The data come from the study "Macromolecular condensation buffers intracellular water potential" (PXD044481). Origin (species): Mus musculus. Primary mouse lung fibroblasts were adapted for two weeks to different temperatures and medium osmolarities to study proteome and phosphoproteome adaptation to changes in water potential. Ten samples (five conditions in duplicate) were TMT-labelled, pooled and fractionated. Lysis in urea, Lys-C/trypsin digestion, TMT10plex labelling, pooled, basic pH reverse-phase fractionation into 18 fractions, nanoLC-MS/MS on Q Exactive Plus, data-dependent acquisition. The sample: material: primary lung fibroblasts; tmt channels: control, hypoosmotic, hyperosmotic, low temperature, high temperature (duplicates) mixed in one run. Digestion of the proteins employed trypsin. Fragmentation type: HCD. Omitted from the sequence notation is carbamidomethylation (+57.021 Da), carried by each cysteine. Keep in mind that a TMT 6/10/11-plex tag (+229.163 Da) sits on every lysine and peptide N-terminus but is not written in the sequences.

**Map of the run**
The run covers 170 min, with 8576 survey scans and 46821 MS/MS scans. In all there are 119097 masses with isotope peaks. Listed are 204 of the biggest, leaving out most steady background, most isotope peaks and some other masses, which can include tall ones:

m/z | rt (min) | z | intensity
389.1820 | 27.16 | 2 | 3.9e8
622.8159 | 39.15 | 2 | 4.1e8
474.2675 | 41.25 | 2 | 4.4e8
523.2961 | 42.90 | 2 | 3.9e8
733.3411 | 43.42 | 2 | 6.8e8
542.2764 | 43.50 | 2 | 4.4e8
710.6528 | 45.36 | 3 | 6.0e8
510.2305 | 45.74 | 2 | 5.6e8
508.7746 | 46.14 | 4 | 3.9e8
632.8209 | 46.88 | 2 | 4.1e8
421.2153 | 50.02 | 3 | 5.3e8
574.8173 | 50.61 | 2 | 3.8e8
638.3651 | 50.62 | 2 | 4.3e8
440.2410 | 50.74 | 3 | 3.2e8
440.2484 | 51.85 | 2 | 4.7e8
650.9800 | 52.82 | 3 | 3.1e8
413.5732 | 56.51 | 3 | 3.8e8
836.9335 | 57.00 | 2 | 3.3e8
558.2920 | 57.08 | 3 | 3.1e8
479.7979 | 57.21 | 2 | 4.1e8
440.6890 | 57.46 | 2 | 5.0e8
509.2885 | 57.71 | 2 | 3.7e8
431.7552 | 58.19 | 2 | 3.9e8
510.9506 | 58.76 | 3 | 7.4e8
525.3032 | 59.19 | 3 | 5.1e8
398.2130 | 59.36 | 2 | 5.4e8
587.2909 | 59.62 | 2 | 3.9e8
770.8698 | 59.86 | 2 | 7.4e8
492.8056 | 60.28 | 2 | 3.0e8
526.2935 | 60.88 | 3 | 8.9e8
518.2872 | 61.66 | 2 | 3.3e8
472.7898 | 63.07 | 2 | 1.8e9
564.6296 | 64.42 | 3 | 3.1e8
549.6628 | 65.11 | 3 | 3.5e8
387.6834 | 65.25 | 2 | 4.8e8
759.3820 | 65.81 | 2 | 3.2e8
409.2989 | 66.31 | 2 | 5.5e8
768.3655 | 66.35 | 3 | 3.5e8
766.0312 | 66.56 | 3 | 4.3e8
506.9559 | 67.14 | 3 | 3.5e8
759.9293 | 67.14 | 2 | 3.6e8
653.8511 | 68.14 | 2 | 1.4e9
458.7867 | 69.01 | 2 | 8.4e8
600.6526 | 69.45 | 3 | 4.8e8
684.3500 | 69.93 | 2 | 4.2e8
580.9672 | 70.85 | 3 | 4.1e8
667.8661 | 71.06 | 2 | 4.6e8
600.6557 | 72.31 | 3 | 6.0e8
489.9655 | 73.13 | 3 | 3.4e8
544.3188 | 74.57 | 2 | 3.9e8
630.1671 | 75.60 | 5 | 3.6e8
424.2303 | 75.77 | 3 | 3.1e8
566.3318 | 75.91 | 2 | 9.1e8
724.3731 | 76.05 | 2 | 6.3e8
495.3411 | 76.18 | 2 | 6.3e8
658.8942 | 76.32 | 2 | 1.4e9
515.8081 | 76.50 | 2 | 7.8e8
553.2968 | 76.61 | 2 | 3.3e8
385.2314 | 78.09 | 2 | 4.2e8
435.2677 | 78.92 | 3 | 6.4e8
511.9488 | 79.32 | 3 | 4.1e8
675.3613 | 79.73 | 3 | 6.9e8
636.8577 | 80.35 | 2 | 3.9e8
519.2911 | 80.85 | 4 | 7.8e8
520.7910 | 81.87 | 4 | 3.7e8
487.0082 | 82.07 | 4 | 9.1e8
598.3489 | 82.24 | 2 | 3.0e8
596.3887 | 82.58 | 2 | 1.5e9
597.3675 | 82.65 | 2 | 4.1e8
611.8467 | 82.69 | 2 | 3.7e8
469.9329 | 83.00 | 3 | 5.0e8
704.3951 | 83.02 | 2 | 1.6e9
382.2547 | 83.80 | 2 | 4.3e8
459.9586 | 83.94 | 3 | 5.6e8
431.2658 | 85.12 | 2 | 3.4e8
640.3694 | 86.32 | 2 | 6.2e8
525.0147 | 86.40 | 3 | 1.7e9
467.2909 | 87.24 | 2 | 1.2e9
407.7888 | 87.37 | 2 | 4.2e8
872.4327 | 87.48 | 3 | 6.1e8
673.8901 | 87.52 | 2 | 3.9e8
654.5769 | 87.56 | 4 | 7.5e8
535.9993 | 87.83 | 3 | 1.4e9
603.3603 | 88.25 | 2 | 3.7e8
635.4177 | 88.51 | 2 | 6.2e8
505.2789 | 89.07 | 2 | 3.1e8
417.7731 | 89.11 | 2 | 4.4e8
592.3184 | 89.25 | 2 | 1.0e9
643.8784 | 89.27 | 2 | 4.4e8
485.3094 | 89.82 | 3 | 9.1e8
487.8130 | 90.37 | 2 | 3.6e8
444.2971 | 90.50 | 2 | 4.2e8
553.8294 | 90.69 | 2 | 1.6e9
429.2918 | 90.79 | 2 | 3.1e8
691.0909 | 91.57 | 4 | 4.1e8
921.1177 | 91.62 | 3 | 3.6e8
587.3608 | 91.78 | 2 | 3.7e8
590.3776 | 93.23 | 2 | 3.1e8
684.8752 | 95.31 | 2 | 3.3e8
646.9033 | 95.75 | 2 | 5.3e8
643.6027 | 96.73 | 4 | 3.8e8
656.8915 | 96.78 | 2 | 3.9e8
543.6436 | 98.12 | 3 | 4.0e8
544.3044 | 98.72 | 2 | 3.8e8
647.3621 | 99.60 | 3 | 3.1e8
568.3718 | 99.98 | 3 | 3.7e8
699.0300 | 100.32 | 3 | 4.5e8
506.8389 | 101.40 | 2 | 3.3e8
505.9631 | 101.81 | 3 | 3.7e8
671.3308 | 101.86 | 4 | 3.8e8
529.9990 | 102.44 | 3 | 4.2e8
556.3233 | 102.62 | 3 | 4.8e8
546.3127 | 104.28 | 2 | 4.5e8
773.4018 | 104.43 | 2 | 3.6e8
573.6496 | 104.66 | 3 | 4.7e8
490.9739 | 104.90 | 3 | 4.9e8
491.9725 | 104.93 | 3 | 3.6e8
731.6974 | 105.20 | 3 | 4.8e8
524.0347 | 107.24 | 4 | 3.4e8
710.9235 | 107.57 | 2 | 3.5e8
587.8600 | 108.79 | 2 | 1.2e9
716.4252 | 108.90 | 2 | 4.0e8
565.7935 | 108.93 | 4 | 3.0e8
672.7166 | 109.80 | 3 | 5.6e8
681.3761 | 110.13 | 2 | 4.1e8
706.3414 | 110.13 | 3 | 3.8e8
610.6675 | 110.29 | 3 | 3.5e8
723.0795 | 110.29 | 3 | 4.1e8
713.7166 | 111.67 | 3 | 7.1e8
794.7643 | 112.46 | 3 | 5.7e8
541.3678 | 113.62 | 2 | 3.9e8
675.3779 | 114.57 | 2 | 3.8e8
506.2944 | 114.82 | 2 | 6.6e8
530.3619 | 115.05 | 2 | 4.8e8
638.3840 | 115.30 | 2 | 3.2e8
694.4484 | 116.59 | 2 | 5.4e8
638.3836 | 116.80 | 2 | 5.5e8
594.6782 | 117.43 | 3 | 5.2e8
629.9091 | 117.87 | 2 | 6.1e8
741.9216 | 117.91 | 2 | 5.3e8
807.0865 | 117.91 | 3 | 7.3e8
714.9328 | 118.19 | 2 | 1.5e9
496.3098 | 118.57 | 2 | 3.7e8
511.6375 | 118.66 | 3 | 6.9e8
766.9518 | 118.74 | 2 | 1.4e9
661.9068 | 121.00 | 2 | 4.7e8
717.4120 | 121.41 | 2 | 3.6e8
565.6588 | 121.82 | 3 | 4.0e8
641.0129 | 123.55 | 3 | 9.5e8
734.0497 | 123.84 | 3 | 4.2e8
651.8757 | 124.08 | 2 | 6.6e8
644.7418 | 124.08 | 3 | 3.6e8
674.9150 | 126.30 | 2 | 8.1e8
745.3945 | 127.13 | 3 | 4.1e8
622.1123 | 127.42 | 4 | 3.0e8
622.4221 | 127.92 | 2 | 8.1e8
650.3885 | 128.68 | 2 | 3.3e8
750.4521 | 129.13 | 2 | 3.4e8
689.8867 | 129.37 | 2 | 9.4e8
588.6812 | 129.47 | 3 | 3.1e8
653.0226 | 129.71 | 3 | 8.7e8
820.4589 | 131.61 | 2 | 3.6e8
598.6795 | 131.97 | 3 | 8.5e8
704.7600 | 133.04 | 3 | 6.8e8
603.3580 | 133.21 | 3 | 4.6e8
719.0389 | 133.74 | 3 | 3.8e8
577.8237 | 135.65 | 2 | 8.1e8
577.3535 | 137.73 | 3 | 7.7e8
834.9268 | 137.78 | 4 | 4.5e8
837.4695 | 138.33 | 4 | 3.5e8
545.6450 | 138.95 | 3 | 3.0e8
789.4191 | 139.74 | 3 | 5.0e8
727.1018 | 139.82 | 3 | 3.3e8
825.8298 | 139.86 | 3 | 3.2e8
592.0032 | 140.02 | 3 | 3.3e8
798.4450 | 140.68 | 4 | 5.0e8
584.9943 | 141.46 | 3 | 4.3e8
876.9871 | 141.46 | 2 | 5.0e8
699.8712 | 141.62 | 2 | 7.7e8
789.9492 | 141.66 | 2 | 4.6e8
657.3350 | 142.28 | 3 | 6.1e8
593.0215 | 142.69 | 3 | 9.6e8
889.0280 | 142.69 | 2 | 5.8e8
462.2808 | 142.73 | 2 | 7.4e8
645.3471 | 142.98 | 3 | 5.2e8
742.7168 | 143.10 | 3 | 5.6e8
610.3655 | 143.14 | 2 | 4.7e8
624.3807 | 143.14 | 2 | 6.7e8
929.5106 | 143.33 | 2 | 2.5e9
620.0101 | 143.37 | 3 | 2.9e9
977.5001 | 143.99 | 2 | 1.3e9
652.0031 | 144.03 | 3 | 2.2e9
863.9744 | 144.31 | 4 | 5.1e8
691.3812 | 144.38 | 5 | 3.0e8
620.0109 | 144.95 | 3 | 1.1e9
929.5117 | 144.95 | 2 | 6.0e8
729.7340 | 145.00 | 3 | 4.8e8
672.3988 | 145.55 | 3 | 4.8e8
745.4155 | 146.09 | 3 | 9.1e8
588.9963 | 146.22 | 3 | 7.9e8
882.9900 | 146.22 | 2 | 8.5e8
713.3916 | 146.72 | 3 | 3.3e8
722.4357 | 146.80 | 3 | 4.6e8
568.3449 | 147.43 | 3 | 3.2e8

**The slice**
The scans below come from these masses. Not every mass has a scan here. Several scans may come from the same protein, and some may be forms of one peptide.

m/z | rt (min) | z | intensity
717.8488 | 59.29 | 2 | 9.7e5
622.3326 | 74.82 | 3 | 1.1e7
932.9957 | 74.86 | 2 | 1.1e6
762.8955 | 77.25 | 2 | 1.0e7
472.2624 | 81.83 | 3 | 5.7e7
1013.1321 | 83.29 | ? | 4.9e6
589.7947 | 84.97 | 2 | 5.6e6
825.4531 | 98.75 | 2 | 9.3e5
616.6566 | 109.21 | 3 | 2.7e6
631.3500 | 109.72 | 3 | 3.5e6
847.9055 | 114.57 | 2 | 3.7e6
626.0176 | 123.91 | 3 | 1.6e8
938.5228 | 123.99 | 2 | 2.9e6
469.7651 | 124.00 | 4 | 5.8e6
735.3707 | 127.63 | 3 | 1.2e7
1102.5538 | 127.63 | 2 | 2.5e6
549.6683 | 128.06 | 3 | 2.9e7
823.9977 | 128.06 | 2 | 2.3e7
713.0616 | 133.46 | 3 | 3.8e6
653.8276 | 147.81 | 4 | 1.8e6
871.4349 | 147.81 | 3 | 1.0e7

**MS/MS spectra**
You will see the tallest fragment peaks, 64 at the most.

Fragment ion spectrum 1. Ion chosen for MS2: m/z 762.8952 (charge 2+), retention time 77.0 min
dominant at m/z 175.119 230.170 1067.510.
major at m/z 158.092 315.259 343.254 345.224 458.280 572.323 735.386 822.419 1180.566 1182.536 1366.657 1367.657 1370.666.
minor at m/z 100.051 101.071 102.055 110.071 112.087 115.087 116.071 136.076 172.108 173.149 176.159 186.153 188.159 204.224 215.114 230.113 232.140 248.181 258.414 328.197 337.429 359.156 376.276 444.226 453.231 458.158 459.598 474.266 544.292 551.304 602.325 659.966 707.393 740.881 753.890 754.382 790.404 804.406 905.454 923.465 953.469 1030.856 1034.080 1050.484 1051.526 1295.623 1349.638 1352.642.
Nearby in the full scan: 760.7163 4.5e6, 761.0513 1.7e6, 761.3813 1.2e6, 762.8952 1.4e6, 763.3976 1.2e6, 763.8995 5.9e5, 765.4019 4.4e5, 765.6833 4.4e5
Sequences that fit: {"LDNYSTQELGR": 0.99}
Identified fragments:
ion	m/z
imm. Q	101.071
imm. E	102.055
imm. R-NH3	112.087
imm. Y	136.076
y1-NH3	158.092
y1	175.119
y2-NH3	215.114
int(TQ)	230.113
whole tag	230.170
y2	232.140
a1	315.259
y3-NH3	328.197
b1	343.254
y3	345.224
int(TQE)	359.156
b2	458.280
y4	474.266
b3	572.323
y5	602.325
a4	707.393
b4	735.386
p-H2O²⁺	753.890
p-NH3²⁺	754.382
y7	790.404
b5-H2O	804.406
b5	822.419
b6-H2O	905.454
b6	923.465
y8	953.469
y9-NH3	1050.484
b7	1051.526
y9	1067.510
b8	1180.566
y10	1182.536

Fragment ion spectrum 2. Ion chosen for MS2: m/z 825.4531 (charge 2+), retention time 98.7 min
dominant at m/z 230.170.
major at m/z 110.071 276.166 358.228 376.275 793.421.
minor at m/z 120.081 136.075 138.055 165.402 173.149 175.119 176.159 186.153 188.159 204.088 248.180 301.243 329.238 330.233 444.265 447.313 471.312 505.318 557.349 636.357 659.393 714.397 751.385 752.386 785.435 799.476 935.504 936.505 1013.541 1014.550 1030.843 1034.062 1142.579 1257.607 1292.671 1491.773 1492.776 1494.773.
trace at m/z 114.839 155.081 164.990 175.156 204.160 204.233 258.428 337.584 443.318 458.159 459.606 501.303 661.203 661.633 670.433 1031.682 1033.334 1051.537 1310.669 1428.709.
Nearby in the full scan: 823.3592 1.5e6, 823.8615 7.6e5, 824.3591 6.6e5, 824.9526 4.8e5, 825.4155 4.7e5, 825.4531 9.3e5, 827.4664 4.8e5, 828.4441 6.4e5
Sequences that fit: no reliable match

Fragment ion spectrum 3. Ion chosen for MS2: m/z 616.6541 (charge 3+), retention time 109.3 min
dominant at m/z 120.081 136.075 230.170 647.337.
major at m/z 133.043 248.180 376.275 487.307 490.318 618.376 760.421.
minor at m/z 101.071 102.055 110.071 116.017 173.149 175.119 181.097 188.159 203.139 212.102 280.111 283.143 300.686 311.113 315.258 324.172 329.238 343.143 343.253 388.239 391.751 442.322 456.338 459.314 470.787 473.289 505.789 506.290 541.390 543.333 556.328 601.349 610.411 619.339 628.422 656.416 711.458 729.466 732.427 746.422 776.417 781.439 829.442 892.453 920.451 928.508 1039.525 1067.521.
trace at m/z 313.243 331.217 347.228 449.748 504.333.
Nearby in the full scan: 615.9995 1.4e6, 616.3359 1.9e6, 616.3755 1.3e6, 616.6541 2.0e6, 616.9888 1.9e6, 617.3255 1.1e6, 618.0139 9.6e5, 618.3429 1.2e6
Sequences that fit: {"TGVCICFYQNK": 0.99}
Identified fragments:
ion	m/z
imm. Q	101.071
imm. F	120.081
imm. C(cam)	133.043
imm. Y	136.075
whole tag	230.170
b1	331.217
y1	376.275
b2	388.239
a3	459.314
y2-NH3	473.289
b3	487.307
y2	490.318
y3-NH3	601.349
y3	618.376
a4	619.339
b4	647.337
a5	732.427
b5	760.421
y4	781.439
a6	892.453
b6	920.451
y5	928.508
a7	1039.525
b7	1067.521

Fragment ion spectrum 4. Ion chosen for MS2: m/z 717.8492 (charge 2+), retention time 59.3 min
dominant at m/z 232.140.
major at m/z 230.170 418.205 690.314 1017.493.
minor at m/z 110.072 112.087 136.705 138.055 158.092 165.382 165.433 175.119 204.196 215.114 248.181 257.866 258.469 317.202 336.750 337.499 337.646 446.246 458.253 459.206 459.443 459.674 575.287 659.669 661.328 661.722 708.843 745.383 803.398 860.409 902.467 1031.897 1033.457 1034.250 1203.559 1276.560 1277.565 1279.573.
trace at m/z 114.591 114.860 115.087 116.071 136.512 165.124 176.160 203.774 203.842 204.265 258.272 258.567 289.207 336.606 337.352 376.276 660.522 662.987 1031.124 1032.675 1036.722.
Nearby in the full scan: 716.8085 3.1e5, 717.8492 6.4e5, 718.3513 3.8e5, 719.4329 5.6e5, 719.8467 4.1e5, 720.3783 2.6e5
Sequences that fit: {"SEEDLVDADGR": 0.99}
Identified fragments:
ion	m/z
imm. R-NH3	112.087
y1-NH3	158.092
y1	175.119
y2-NH3	215.114
whole tag	230.170
y2	232.140
a1	289.207
b1	317.202
y4	418.205
b2	446.246
b3	575.287
b4	690.314
p-H2O²⁺	708.843
y7	745.383
b5	803.398
y8	860.409
b6	902.467
b7	1017.493
b9	1203.559

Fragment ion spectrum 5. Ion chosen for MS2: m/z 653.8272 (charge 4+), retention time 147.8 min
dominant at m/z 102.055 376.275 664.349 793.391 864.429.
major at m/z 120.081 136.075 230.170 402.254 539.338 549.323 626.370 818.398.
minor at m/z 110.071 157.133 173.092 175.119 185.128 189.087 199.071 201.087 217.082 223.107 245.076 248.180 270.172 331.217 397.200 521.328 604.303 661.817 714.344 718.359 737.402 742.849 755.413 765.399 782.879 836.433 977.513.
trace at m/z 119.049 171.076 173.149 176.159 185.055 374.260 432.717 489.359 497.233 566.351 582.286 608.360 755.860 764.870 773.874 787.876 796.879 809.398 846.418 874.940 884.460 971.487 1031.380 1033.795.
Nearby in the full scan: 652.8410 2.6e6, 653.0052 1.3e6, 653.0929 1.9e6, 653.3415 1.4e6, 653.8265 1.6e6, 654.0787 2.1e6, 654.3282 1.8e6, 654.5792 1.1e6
Sequences that fit: {"TAFDEAIAELDTLSEESYK and a sodium ion in place of a proton (+21.982 Da), position not fixed by the fragments": 0.90}
Identified fragments:
ion	m/z
imm. E	102.055
imm. F	120.081
imm. Y	136.075
int(AI-CO)	157.133
int(EA-CO)	173.092
int(AI)	185.128
int(DT-CO)	189.087
int(DT-H2O)	199.071
int(EA)	201.087
int(DT)	217.082
whole tag	230.170
int(DE)	245.076
y2²⁺	270.172
b1	331.217
a2	374.260
y1	376.275
b2	402.254
y6²⁺	497.233
a3	521.328
y2	539.338
b3	549.323
y8²⁺	604.303
y3-H2O	608.360
y3	626.370
y9²⁺	661.817
b4	664.349
y10²⁺	718.359
y4-H2O	737.402
y4	755.413
a5	765.399
y11-H2O²⁺	773.874
y11²⁺	782.879
b5	793.391
y12-H2O²⁺	809.398
y12²⁺	818.398
a6	836.433
b6-H2O	846.418
b6	864.429
y13²⁺	874.940
b7	977.513

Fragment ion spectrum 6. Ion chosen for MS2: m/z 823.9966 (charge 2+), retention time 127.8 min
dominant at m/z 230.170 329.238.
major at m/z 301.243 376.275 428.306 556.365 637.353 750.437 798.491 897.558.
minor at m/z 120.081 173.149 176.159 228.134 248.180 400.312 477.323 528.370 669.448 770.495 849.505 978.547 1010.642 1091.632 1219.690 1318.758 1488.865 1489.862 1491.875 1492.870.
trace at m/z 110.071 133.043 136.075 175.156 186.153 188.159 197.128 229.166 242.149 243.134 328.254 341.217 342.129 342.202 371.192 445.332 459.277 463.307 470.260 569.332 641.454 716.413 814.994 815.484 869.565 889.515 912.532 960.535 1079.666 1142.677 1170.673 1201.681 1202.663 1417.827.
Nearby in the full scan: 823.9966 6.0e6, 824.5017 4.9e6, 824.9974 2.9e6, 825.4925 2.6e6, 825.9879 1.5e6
Sequences that fit: {"VVQLEVLCTK": 0.99}
Identified fragments:
ion	m/z
imm. C(cam)	133.043
int(VQ)	228.134
whole tag	230.170
int(QL)	242.149
int(LE)	243.134
a1	301.243
b1	329.238
int(VQL)	341.217
int(LEV)	342.202
int(QLE)	371.192
y1	376.275
a2	400.312
b2	428.306
int(VQLE)	470.260
y2	477.323
a3	528.370
b3	556.365
y3	637.353
a4	641.454
b4	669.448
y4	750.437
a5	770.495
b5	798.491
p-H2O²⁺	814.994
p-NH3²⁺	815.484
y5	849.505
a6	869.565
b6	897.558
y6-H2O	960.535
y6	978.547
b7	1010.642
y7	1091.632
a8	1142.677
b8	1170.673
y8-H2O	1201.681
y8-NH3	1202.663
y8	1219.690
y9	1318.758

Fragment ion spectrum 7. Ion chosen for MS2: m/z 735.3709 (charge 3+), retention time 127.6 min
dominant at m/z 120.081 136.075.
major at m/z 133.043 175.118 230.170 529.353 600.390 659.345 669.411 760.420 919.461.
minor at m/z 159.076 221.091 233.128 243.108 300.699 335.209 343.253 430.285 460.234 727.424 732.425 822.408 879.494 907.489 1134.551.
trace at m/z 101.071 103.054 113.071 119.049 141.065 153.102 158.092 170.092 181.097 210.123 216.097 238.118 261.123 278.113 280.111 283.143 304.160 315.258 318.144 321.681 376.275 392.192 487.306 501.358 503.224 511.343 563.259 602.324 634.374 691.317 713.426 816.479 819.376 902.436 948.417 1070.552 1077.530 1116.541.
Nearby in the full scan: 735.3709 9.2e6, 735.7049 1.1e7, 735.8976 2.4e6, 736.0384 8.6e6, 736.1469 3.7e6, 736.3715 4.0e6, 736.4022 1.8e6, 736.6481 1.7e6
Sequences that fit: {"LSVACFYGGTPYGGQIER": 0.99}
Identified fragments:
ion	m/z
imm. Q	101.071
imm. F	120.081
imm. C(cam)	133.043
imm. Y	136.075
int(GT-H2O)	141.065
y1-NH3	158.092
int(GT)	159.076
y1	175.118
int(GGT)	216.097
int(YG)	221.091
whole tag	230.170
int(PY-CO)	233.128
int(GGQ)	243.108
int(PY)	261.123
int(YGG)	278.113
y2	304.160
a1	315.258
int(PYG)	318.144
b1	343.253
b2	430.285
y8²⁺	460.234
a3	501.358
int(PYGGQ)	503.224
b3-H2O	511.343
b3	529.353
b4	600.390
y5	602.324
y6	659.345
a5	732.425
b5	760.420
y7	822.408
a6	879.494
y8-NH3	902.436
b6	907.489
y8	919.461
b7	1070.552
y10	1077.530
y11-H2O	1116.541
y11	1134.551

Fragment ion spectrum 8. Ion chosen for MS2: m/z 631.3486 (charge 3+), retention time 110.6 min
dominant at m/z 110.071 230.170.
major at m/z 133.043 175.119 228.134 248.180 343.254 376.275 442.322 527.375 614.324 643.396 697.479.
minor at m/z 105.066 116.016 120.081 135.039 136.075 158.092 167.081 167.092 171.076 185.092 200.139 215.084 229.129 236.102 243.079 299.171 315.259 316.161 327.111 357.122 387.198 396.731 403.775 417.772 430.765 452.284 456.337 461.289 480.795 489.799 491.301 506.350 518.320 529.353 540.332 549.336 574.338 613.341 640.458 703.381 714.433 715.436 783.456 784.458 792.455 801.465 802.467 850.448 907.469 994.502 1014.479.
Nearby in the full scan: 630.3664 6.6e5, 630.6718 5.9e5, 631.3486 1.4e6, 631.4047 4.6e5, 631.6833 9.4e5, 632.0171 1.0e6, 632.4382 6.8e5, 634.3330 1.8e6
Sequences that fit: {"IIALGHSGFEM[Oxidation]DK": 0.99}
Identified fragments:
ion	m/z
imm. H	110.071
imm. F	120.081
whole tag	230.170
a1	315.259
b1	343.254
y1	376.275
b6²⁺	417.772
b7-H2O²⁺	452.284
b2	456.337
b7²⁺	461.289
b8-H2O²⁺	480.795
b8²⁺	489.799
y2	491.301
b3	527.375
y3-CH4SO	574.338
b4	640.458
b5	697.479
y4-CH4SO	703.381
y5-CH4SO	850.448
y6-CH4SO	907.469
y7-CH4SO	994.502

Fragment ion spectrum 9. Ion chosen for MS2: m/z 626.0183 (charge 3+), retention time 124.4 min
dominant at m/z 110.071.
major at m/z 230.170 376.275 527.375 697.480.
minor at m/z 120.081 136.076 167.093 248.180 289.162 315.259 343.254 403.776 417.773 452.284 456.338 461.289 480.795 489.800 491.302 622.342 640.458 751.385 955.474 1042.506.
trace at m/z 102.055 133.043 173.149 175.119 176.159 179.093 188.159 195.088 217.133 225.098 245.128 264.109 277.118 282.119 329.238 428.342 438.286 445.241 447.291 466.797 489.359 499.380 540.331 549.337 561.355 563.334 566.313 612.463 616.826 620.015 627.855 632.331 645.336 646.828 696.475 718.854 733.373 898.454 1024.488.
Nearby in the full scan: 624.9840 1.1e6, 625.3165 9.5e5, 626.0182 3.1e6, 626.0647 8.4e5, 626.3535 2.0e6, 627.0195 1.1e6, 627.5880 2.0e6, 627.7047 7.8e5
Against scan 8, this peptide measures about 15.99 Da lighter. Recurring here: scan 8's b3, b4, b5, b6²⁺, b7²⁺, b8²⁺, y1 and y2.
Sequences that fit: {"IIALGHSGFEMDK": 0.99}
Identified fragments:
ion	m/z
imm. E	102.055
imm. H	110.071
imm. F	120.081
int(GH-CO)	167.093
int(GH)	195.088
int(HS)	225.098
whole tag	230.170
int(GHS-H2O)	264.109
int(FE)	277.118
int(GHS)	282.119
a1	315.259
b1	343.254
y1	376.275
b6²⁺	417.773
a2	428.342
b7-H2O²⁺	452.284
b2	456.338
b7²⁺	461.289
b8-H2O²⁺	480.795
b8²⁺	489.800
y2	491.302
a3	499.380
b3	527.375
b9²⁺	563.334
a4	612.463
p-H2O³⁺	620.015
y3	622.342
b10²⁺	627.855
b4	640.458
b5	697.480
y4-H2O	733.373
y4	751.385
y5	898.454
y6	955.474
y7-H2O	1024.488
y7	1042.506

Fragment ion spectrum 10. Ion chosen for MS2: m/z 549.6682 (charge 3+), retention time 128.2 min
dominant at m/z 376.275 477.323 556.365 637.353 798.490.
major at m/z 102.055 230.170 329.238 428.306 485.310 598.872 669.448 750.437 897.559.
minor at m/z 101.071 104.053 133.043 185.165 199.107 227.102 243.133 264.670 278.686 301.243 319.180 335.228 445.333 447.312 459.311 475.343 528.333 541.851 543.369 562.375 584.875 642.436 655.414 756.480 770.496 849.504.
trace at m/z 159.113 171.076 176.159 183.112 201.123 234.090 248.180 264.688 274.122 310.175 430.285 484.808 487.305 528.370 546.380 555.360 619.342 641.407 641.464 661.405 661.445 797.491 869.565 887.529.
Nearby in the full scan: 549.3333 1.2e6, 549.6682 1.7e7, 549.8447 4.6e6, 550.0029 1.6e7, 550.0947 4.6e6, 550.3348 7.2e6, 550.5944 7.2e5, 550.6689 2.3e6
Same neutral mass as scan 6, at another charge and at about the same time. Shared peaks include scan 6's b4, b5, b6, y1, y2, y3, y4 and y5.
Sequences that fit: {"VVQLEVLCTK": 0.99}
Identified fragments:
ion	m/z
imm. Q	101.071
imm. E	102.055
imm. C(cam)	133.043
whole tag	230.170
int(LE)	243.133
int(LC)	274.122
a1	301.243
y3-H2O²⁺	310.175
y3²⁺	319.180
b1	329.238
y1	376.275
b2	428.306
y2-H2O	459.311
y2	477.323
a3	528.370
b3	556.365
y3-H2O	619.342
y3	637.353
b4	669.448
y4	750.437
a5	770.496
b5	798.490
y5	849.504
a6	869.565
b6	897.559

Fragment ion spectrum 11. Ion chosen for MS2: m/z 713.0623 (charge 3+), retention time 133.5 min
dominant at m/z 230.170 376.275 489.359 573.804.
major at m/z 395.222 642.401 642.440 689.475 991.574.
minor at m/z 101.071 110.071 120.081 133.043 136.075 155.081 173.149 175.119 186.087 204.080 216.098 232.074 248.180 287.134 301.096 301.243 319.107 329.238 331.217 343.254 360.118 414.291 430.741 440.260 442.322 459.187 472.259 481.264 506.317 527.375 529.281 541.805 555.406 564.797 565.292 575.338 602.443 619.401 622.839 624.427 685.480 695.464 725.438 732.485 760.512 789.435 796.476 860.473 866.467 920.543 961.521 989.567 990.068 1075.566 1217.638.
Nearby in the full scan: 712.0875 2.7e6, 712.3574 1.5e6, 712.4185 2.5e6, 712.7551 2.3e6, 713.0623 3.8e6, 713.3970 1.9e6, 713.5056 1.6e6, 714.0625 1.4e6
Sequences that fit: {"LALDM[Oxidation]ATNAACASLLK": 0.99}
Identified fragments:
ion	m/z
imm. C(cam)	133.043
whole tag	230.170
int(ATN)	287.134
int(CAS-H2O)	301.096
int(CAS)	319.107
b1	343.254
y1	376.275
b2	414.291
y2	489.359
b3	527.375
y3	602.443
b4	642.401
y4	689.475
b5-CH4SO	725.438
y5	760.512
b5	789.435
b6-CH4SO	796.476
b6	860.473
y6	920.543
b7	961.521
y7	991.574
b8	1075.566
b10	1217.638

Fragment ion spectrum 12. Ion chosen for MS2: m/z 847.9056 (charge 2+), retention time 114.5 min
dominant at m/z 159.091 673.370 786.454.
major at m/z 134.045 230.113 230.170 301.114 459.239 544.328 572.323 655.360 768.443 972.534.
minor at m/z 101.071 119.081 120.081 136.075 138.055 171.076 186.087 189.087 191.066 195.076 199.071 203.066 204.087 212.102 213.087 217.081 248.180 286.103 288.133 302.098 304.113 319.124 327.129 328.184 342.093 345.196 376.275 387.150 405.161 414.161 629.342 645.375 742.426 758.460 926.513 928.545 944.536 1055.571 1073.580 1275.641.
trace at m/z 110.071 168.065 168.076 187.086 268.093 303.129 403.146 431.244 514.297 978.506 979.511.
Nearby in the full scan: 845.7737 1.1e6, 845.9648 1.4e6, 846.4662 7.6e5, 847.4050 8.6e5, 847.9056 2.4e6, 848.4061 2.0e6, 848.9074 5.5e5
Sequences that fit: {"DNLTLWTSDTQGD": 0.99}
Identified fragments:
ion	m/z
imm. Q	101.071
y1	134.045
imm. W	159.091
int(TS-H2O)	171.076
int(QG)	186.087
int(TS)	189.087
y2	191.066
int(DT-H2O)	199.071
int(SD)	203.066
int(TQ-H2O)	212.102
int(DT)	217.081
int(TQ)	230.113
whole tag	230.170
int(TSD-H2O)	286.103
int(WT)	288.133
y3-H2O	301.114
y3-NH3	302.098
int(TSD)	304.113
y3	319.124
b1	345.196
y4-NH3	403.146
int(TSDT)	405.161
a2	431.244
b2	459.239
a3	544.328
b3	572.323
a4	645.375
b4-H2O	655.360
b4	673.370
a5	758.460
b5-H2O	768.443
b5	786.454
a6	944.536
b6	972.534
b7-H2O	1055.571
b7	1073.580
b9	1275.641

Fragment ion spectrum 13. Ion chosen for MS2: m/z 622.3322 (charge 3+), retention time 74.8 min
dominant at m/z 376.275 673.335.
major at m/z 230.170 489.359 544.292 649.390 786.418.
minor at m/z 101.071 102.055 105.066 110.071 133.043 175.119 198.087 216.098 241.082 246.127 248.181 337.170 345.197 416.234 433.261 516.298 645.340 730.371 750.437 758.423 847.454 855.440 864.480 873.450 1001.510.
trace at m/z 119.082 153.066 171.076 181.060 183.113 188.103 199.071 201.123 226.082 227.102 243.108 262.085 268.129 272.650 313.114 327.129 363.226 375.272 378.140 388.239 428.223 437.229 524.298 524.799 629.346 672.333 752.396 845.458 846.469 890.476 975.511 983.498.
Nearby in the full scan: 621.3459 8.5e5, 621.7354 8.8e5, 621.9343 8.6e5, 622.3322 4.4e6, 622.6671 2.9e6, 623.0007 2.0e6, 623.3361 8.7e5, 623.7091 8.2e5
Sequences that fit: {"DAQELSQNTCIK": 0.99}
Identified fragments:
ion	m/z
imm. Q	101.071
imm. E	102.055
imm. C(cam)	133.043
int(LS-H2O)	183.113
int(SQ-CO)	188.103
int(SQ-H2O)	198.087
int(LS)	201.123
int(SQ)	216.098
whole tag	230.170
int(QN)	243.108
int(TC)	262.085
b1	345.197
y1	376.275
a2	388.239
b2	416.234
y2	489.359
a3	516.298
b3	544.292
a4	645.340
y3	649.390
b4	673.335
y4	750.437
a5	758.423
b5	786.418
a6	845.458
y5-H2O	846.469
y5-NH3	847.454
b6-H2O	855.440
y5	864.480
b6	873.450
y6-NH3	975.511
b7-H2O	983.498
b7	1001.510

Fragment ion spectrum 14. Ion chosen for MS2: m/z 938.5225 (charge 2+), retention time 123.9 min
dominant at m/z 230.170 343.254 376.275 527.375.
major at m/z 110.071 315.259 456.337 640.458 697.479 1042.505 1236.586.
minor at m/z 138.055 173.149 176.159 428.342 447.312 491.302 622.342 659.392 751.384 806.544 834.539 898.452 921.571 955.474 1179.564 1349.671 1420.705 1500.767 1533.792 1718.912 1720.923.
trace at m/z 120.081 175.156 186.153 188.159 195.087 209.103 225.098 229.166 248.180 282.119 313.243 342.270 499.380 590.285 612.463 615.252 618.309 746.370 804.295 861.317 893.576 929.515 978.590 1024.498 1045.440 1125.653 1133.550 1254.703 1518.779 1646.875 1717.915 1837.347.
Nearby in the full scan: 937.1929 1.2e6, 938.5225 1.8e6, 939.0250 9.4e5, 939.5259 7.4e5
Same neutral mass as scan 9, in a different charge state. Shared peaks include scan 9's b5, y1, y2, y3, y4, y5, y6 and y7.
Sequences that fit: {"IIALGHSGFEMDK": 0.99}
Identified fragments:
ion	m/z
imm. H	110.071
imm. F	120.081
int(GH)	195.087
int(HS)	225.098
whole tag	230.170
int(GHS)	282.119
a1	315.259
b1	343.254
y1	376.275
a2	428.342
b2	456.337
y2	491.302
a3	499.380
b3	527.375
y8²⁺	590.285
a4	612.463
y3	622.342
b4	640.458
b5	697.479
y4	751.384
a6	806.544
b6	834.539
a7	893.576
y5	898.452
b7	921.571
p-H2O²⁺	929.515
y6	955.474
b8	978.590
y7-H2O	1024.498
y7	1042.505
b9	1125.653
y8	1179.564
y9	1236.586
b10	1254.703
y10	1349.671
y11	1420.705
b12	1500.767
y12	1533.792

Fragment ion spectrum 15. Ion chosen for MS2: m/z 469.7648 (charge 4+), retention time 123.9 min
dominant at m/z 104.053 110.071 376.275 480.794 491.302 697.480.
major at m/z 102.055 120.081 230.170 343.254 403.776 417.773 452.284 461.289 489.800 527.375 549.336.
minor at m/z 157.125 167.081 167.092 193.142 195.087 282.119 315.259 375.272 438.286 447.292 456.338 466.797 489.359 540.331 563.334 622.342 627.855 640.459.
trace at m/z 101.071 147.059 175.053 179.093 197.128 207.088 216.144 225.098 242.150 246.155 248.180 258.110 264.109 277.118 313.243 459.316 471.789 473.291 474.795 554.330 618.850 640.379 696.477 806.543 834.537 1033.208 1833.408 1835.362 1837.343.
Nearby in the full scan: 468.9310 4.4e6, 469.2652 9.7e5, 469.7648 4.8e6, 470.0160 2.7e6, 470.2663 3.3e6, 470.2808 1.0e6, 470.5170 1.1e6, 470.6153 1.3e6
Same neutral mass as scan 14, in a different charge state and at about the same time. The peaks in common include scan 14's b2, b3, b4, b5, b6, y1, y2 and y3.
Sequences that fit: {"IIALGHSGFEMDK": 0.99}
Identified fragments:
ion	m/z
imm. E	102.055
imm. M	104.053
imm. H	110.071
imm. F	120.081
int(GH-CO)	167.092
int(GH)	195.087
int(HS-H2O)	207.088
int(HS)	225.098
whole tag	230.170
int(ALG)	242.150
y2²⁺	246.155
int(GHS-H2O)	264.109
int(FE)	277.118
int(GHS)	282.119
a1	315.259
b1	343.254
y1	376.275
b6²⁺	417.773
b7-H2O²⁺	452.284
b2	456.338
b7²⁺	461.289
y2-H2O	473.291
b8-H2O²⁺	480.794
b8²⁺	489.800
y2	491.302
b3	527.375
b9-H2O²⁺	554.330
b9²⁺	563.334
b10-H2O²⁺	618.850
y3	622.342
b10²⁺	627.855
b4	640.459
b5	697.480
a6	806.543
b6	834.537

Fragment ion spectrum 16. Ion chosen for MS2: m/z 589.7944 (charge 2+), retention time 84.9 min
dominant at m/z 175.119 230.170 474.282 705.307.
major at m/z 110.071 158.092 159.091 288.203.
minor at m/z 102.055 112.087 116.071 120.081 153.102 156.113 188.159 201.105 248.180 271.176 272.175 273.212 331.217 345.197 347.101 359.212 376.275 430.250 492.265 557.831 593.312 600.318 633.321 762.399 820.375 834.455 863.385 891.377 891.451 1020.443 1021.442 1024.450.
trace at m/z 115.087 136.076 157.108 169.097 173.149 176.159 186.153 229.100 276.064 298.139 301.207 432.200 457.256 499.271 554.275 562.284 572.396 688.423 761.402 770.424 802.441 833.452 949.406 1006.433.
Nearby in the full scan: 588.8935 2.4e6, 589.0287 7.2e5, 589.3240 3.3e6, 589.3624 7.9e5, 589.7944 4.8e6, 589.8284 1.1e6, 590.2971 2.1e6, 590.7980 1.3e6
Sequences that fit: {"EACDWLR": 0.98}
Identified fragments:
ion	m/z
imm. E	102.055
imm. R-NH3	112.087
y1-H2O	157.108
y1-NH3	158.092
imm. W	159.091
y1	175.119
whole tag	230.170
y2-NH3	271.176
int(CD)	276.064
y2	288.203
a1	331.217
int(ACD)	347.101
b1	359.212
b2	430.250
y3-NH3	457.256
y3	474.282
a3	562.284
b4	705.307
y6	820.375

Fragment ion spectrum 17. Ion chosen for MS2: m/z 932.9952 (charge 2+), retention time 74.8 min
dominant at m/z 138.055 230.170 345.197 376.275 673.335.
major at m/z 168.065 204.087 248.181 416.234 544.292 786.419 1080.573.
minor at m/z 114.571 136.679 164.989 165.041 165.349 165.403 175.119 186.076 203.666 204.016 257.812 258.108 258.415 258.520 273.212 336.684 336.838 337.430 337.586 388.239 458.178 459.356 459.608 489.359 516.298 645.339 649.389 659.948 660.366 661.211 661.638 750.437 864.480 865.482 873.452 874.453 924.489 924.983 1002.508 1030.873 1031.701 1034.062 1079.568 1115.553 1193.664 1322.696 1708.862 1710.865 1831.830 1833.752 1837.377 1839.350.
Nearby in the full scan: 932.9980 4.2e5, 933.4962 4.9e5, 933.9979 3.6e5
The same neutral mass as scan 13, in a different charge state and at about the same time. Recurring here: that scan's b4, b5, b6, y1, y2, y3, y4 and y5.
Sequences that fit: {"DAQELSQNTCIK": 0.99}
Identified fragments:
ion	m/z
whole tag	230.170
b1	345.197
y1	376.275
a2	388.239
b2	416.234
y2	489.359
a3	516.298
b3	544.292
a4	645.339
y3	649.389
b4	673.335
y4	750.437
b5	786.419
y5	864.480
b6	873.452
b6 iso1	874.453
p-NH3²⁺	924.489
p-NH3²⁺ iso1	924.983
y7	1079.568
b8	1115.553

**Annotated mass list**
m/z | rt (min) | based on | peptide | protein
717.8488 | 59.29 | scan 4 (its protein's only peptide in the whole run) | SEEDLVDADGR | Myrf (rests on one peptide)
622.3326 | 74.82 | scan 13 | DAQELSQNTCIK | Ddx21
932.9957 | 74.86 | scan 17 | DAQELSQNTCIK | Ddx21
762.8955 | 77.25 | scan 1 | LDNYSTQELGR | Nt5e
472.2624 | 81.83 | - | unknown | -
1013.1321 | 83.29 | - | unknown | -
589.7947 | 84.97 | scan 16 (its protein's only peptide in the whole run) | EACDWLR | Dlc1 (or a close relative) (rests on one peptide)
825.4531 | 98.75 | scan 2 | unknown | -
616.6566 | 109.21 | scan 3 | TGVCICFYQNK | Ddx21
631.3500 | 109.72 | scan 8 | IIALGHSGFEM[Oxidation]DK | Nt5e
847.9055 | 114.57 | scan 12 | DNLTLWTSDTQGD | Ywhaz
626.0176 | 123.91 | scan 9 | IIALGHSGFEMDK | Nt5e
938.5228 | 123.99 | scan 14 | IIALGHSGFEMDK | Nt5e
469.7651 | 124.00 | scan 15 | IIALGHSGFEMDK | Nt5e
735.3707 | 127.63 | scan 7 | LSVACFYGGTPYGGQIER | Ddx21
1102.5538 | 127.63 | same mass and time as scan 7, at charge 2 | LSVACFYGGTPYGGQIER | Ddx21
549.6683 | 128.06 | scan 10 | VVQLEVLCTK | Nt5e
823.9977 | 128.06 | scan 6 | VVQLEVLCTK | Nt5e
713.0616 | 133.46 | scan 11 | LALDM[Oxidation]ATNAACASLLK | Ostf1
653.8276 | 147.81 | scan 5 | TAFDEAIAELDTLSEESYK plus a sodium ion in place of a proton (+21.982 Da), site not determined | Ywhaz
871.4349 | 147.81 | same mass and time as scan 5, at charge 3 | TAFDEAIAELDTLSEESYK and a sodium ion in place of a proton (+21.982 Da), position not fixed by the fragments | Ywhaz

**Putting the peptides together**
- Scans 1, 6, 8, 9, 10, 14 and 15: 3 peptides of 5'-nucleotidase (Nt5e, Q61503). These scans cover residues 217-229, 333-343 and 471-480 of its 576 residues.
- Scans 3, 7, 13 and 17: 3 peptides of Nucleolar RNA helicase 2 (Ddx21, Q9JIK5). These scans cover residues 359-376, 522-533 and 606-616 of its 851 residues.
- Scans 5 and 12: 2 peptides of 14-3-3 protein zeta/delta (Ywhaz, P63101). These scans cover residues 194-212 and 223-235 of its 245 residues.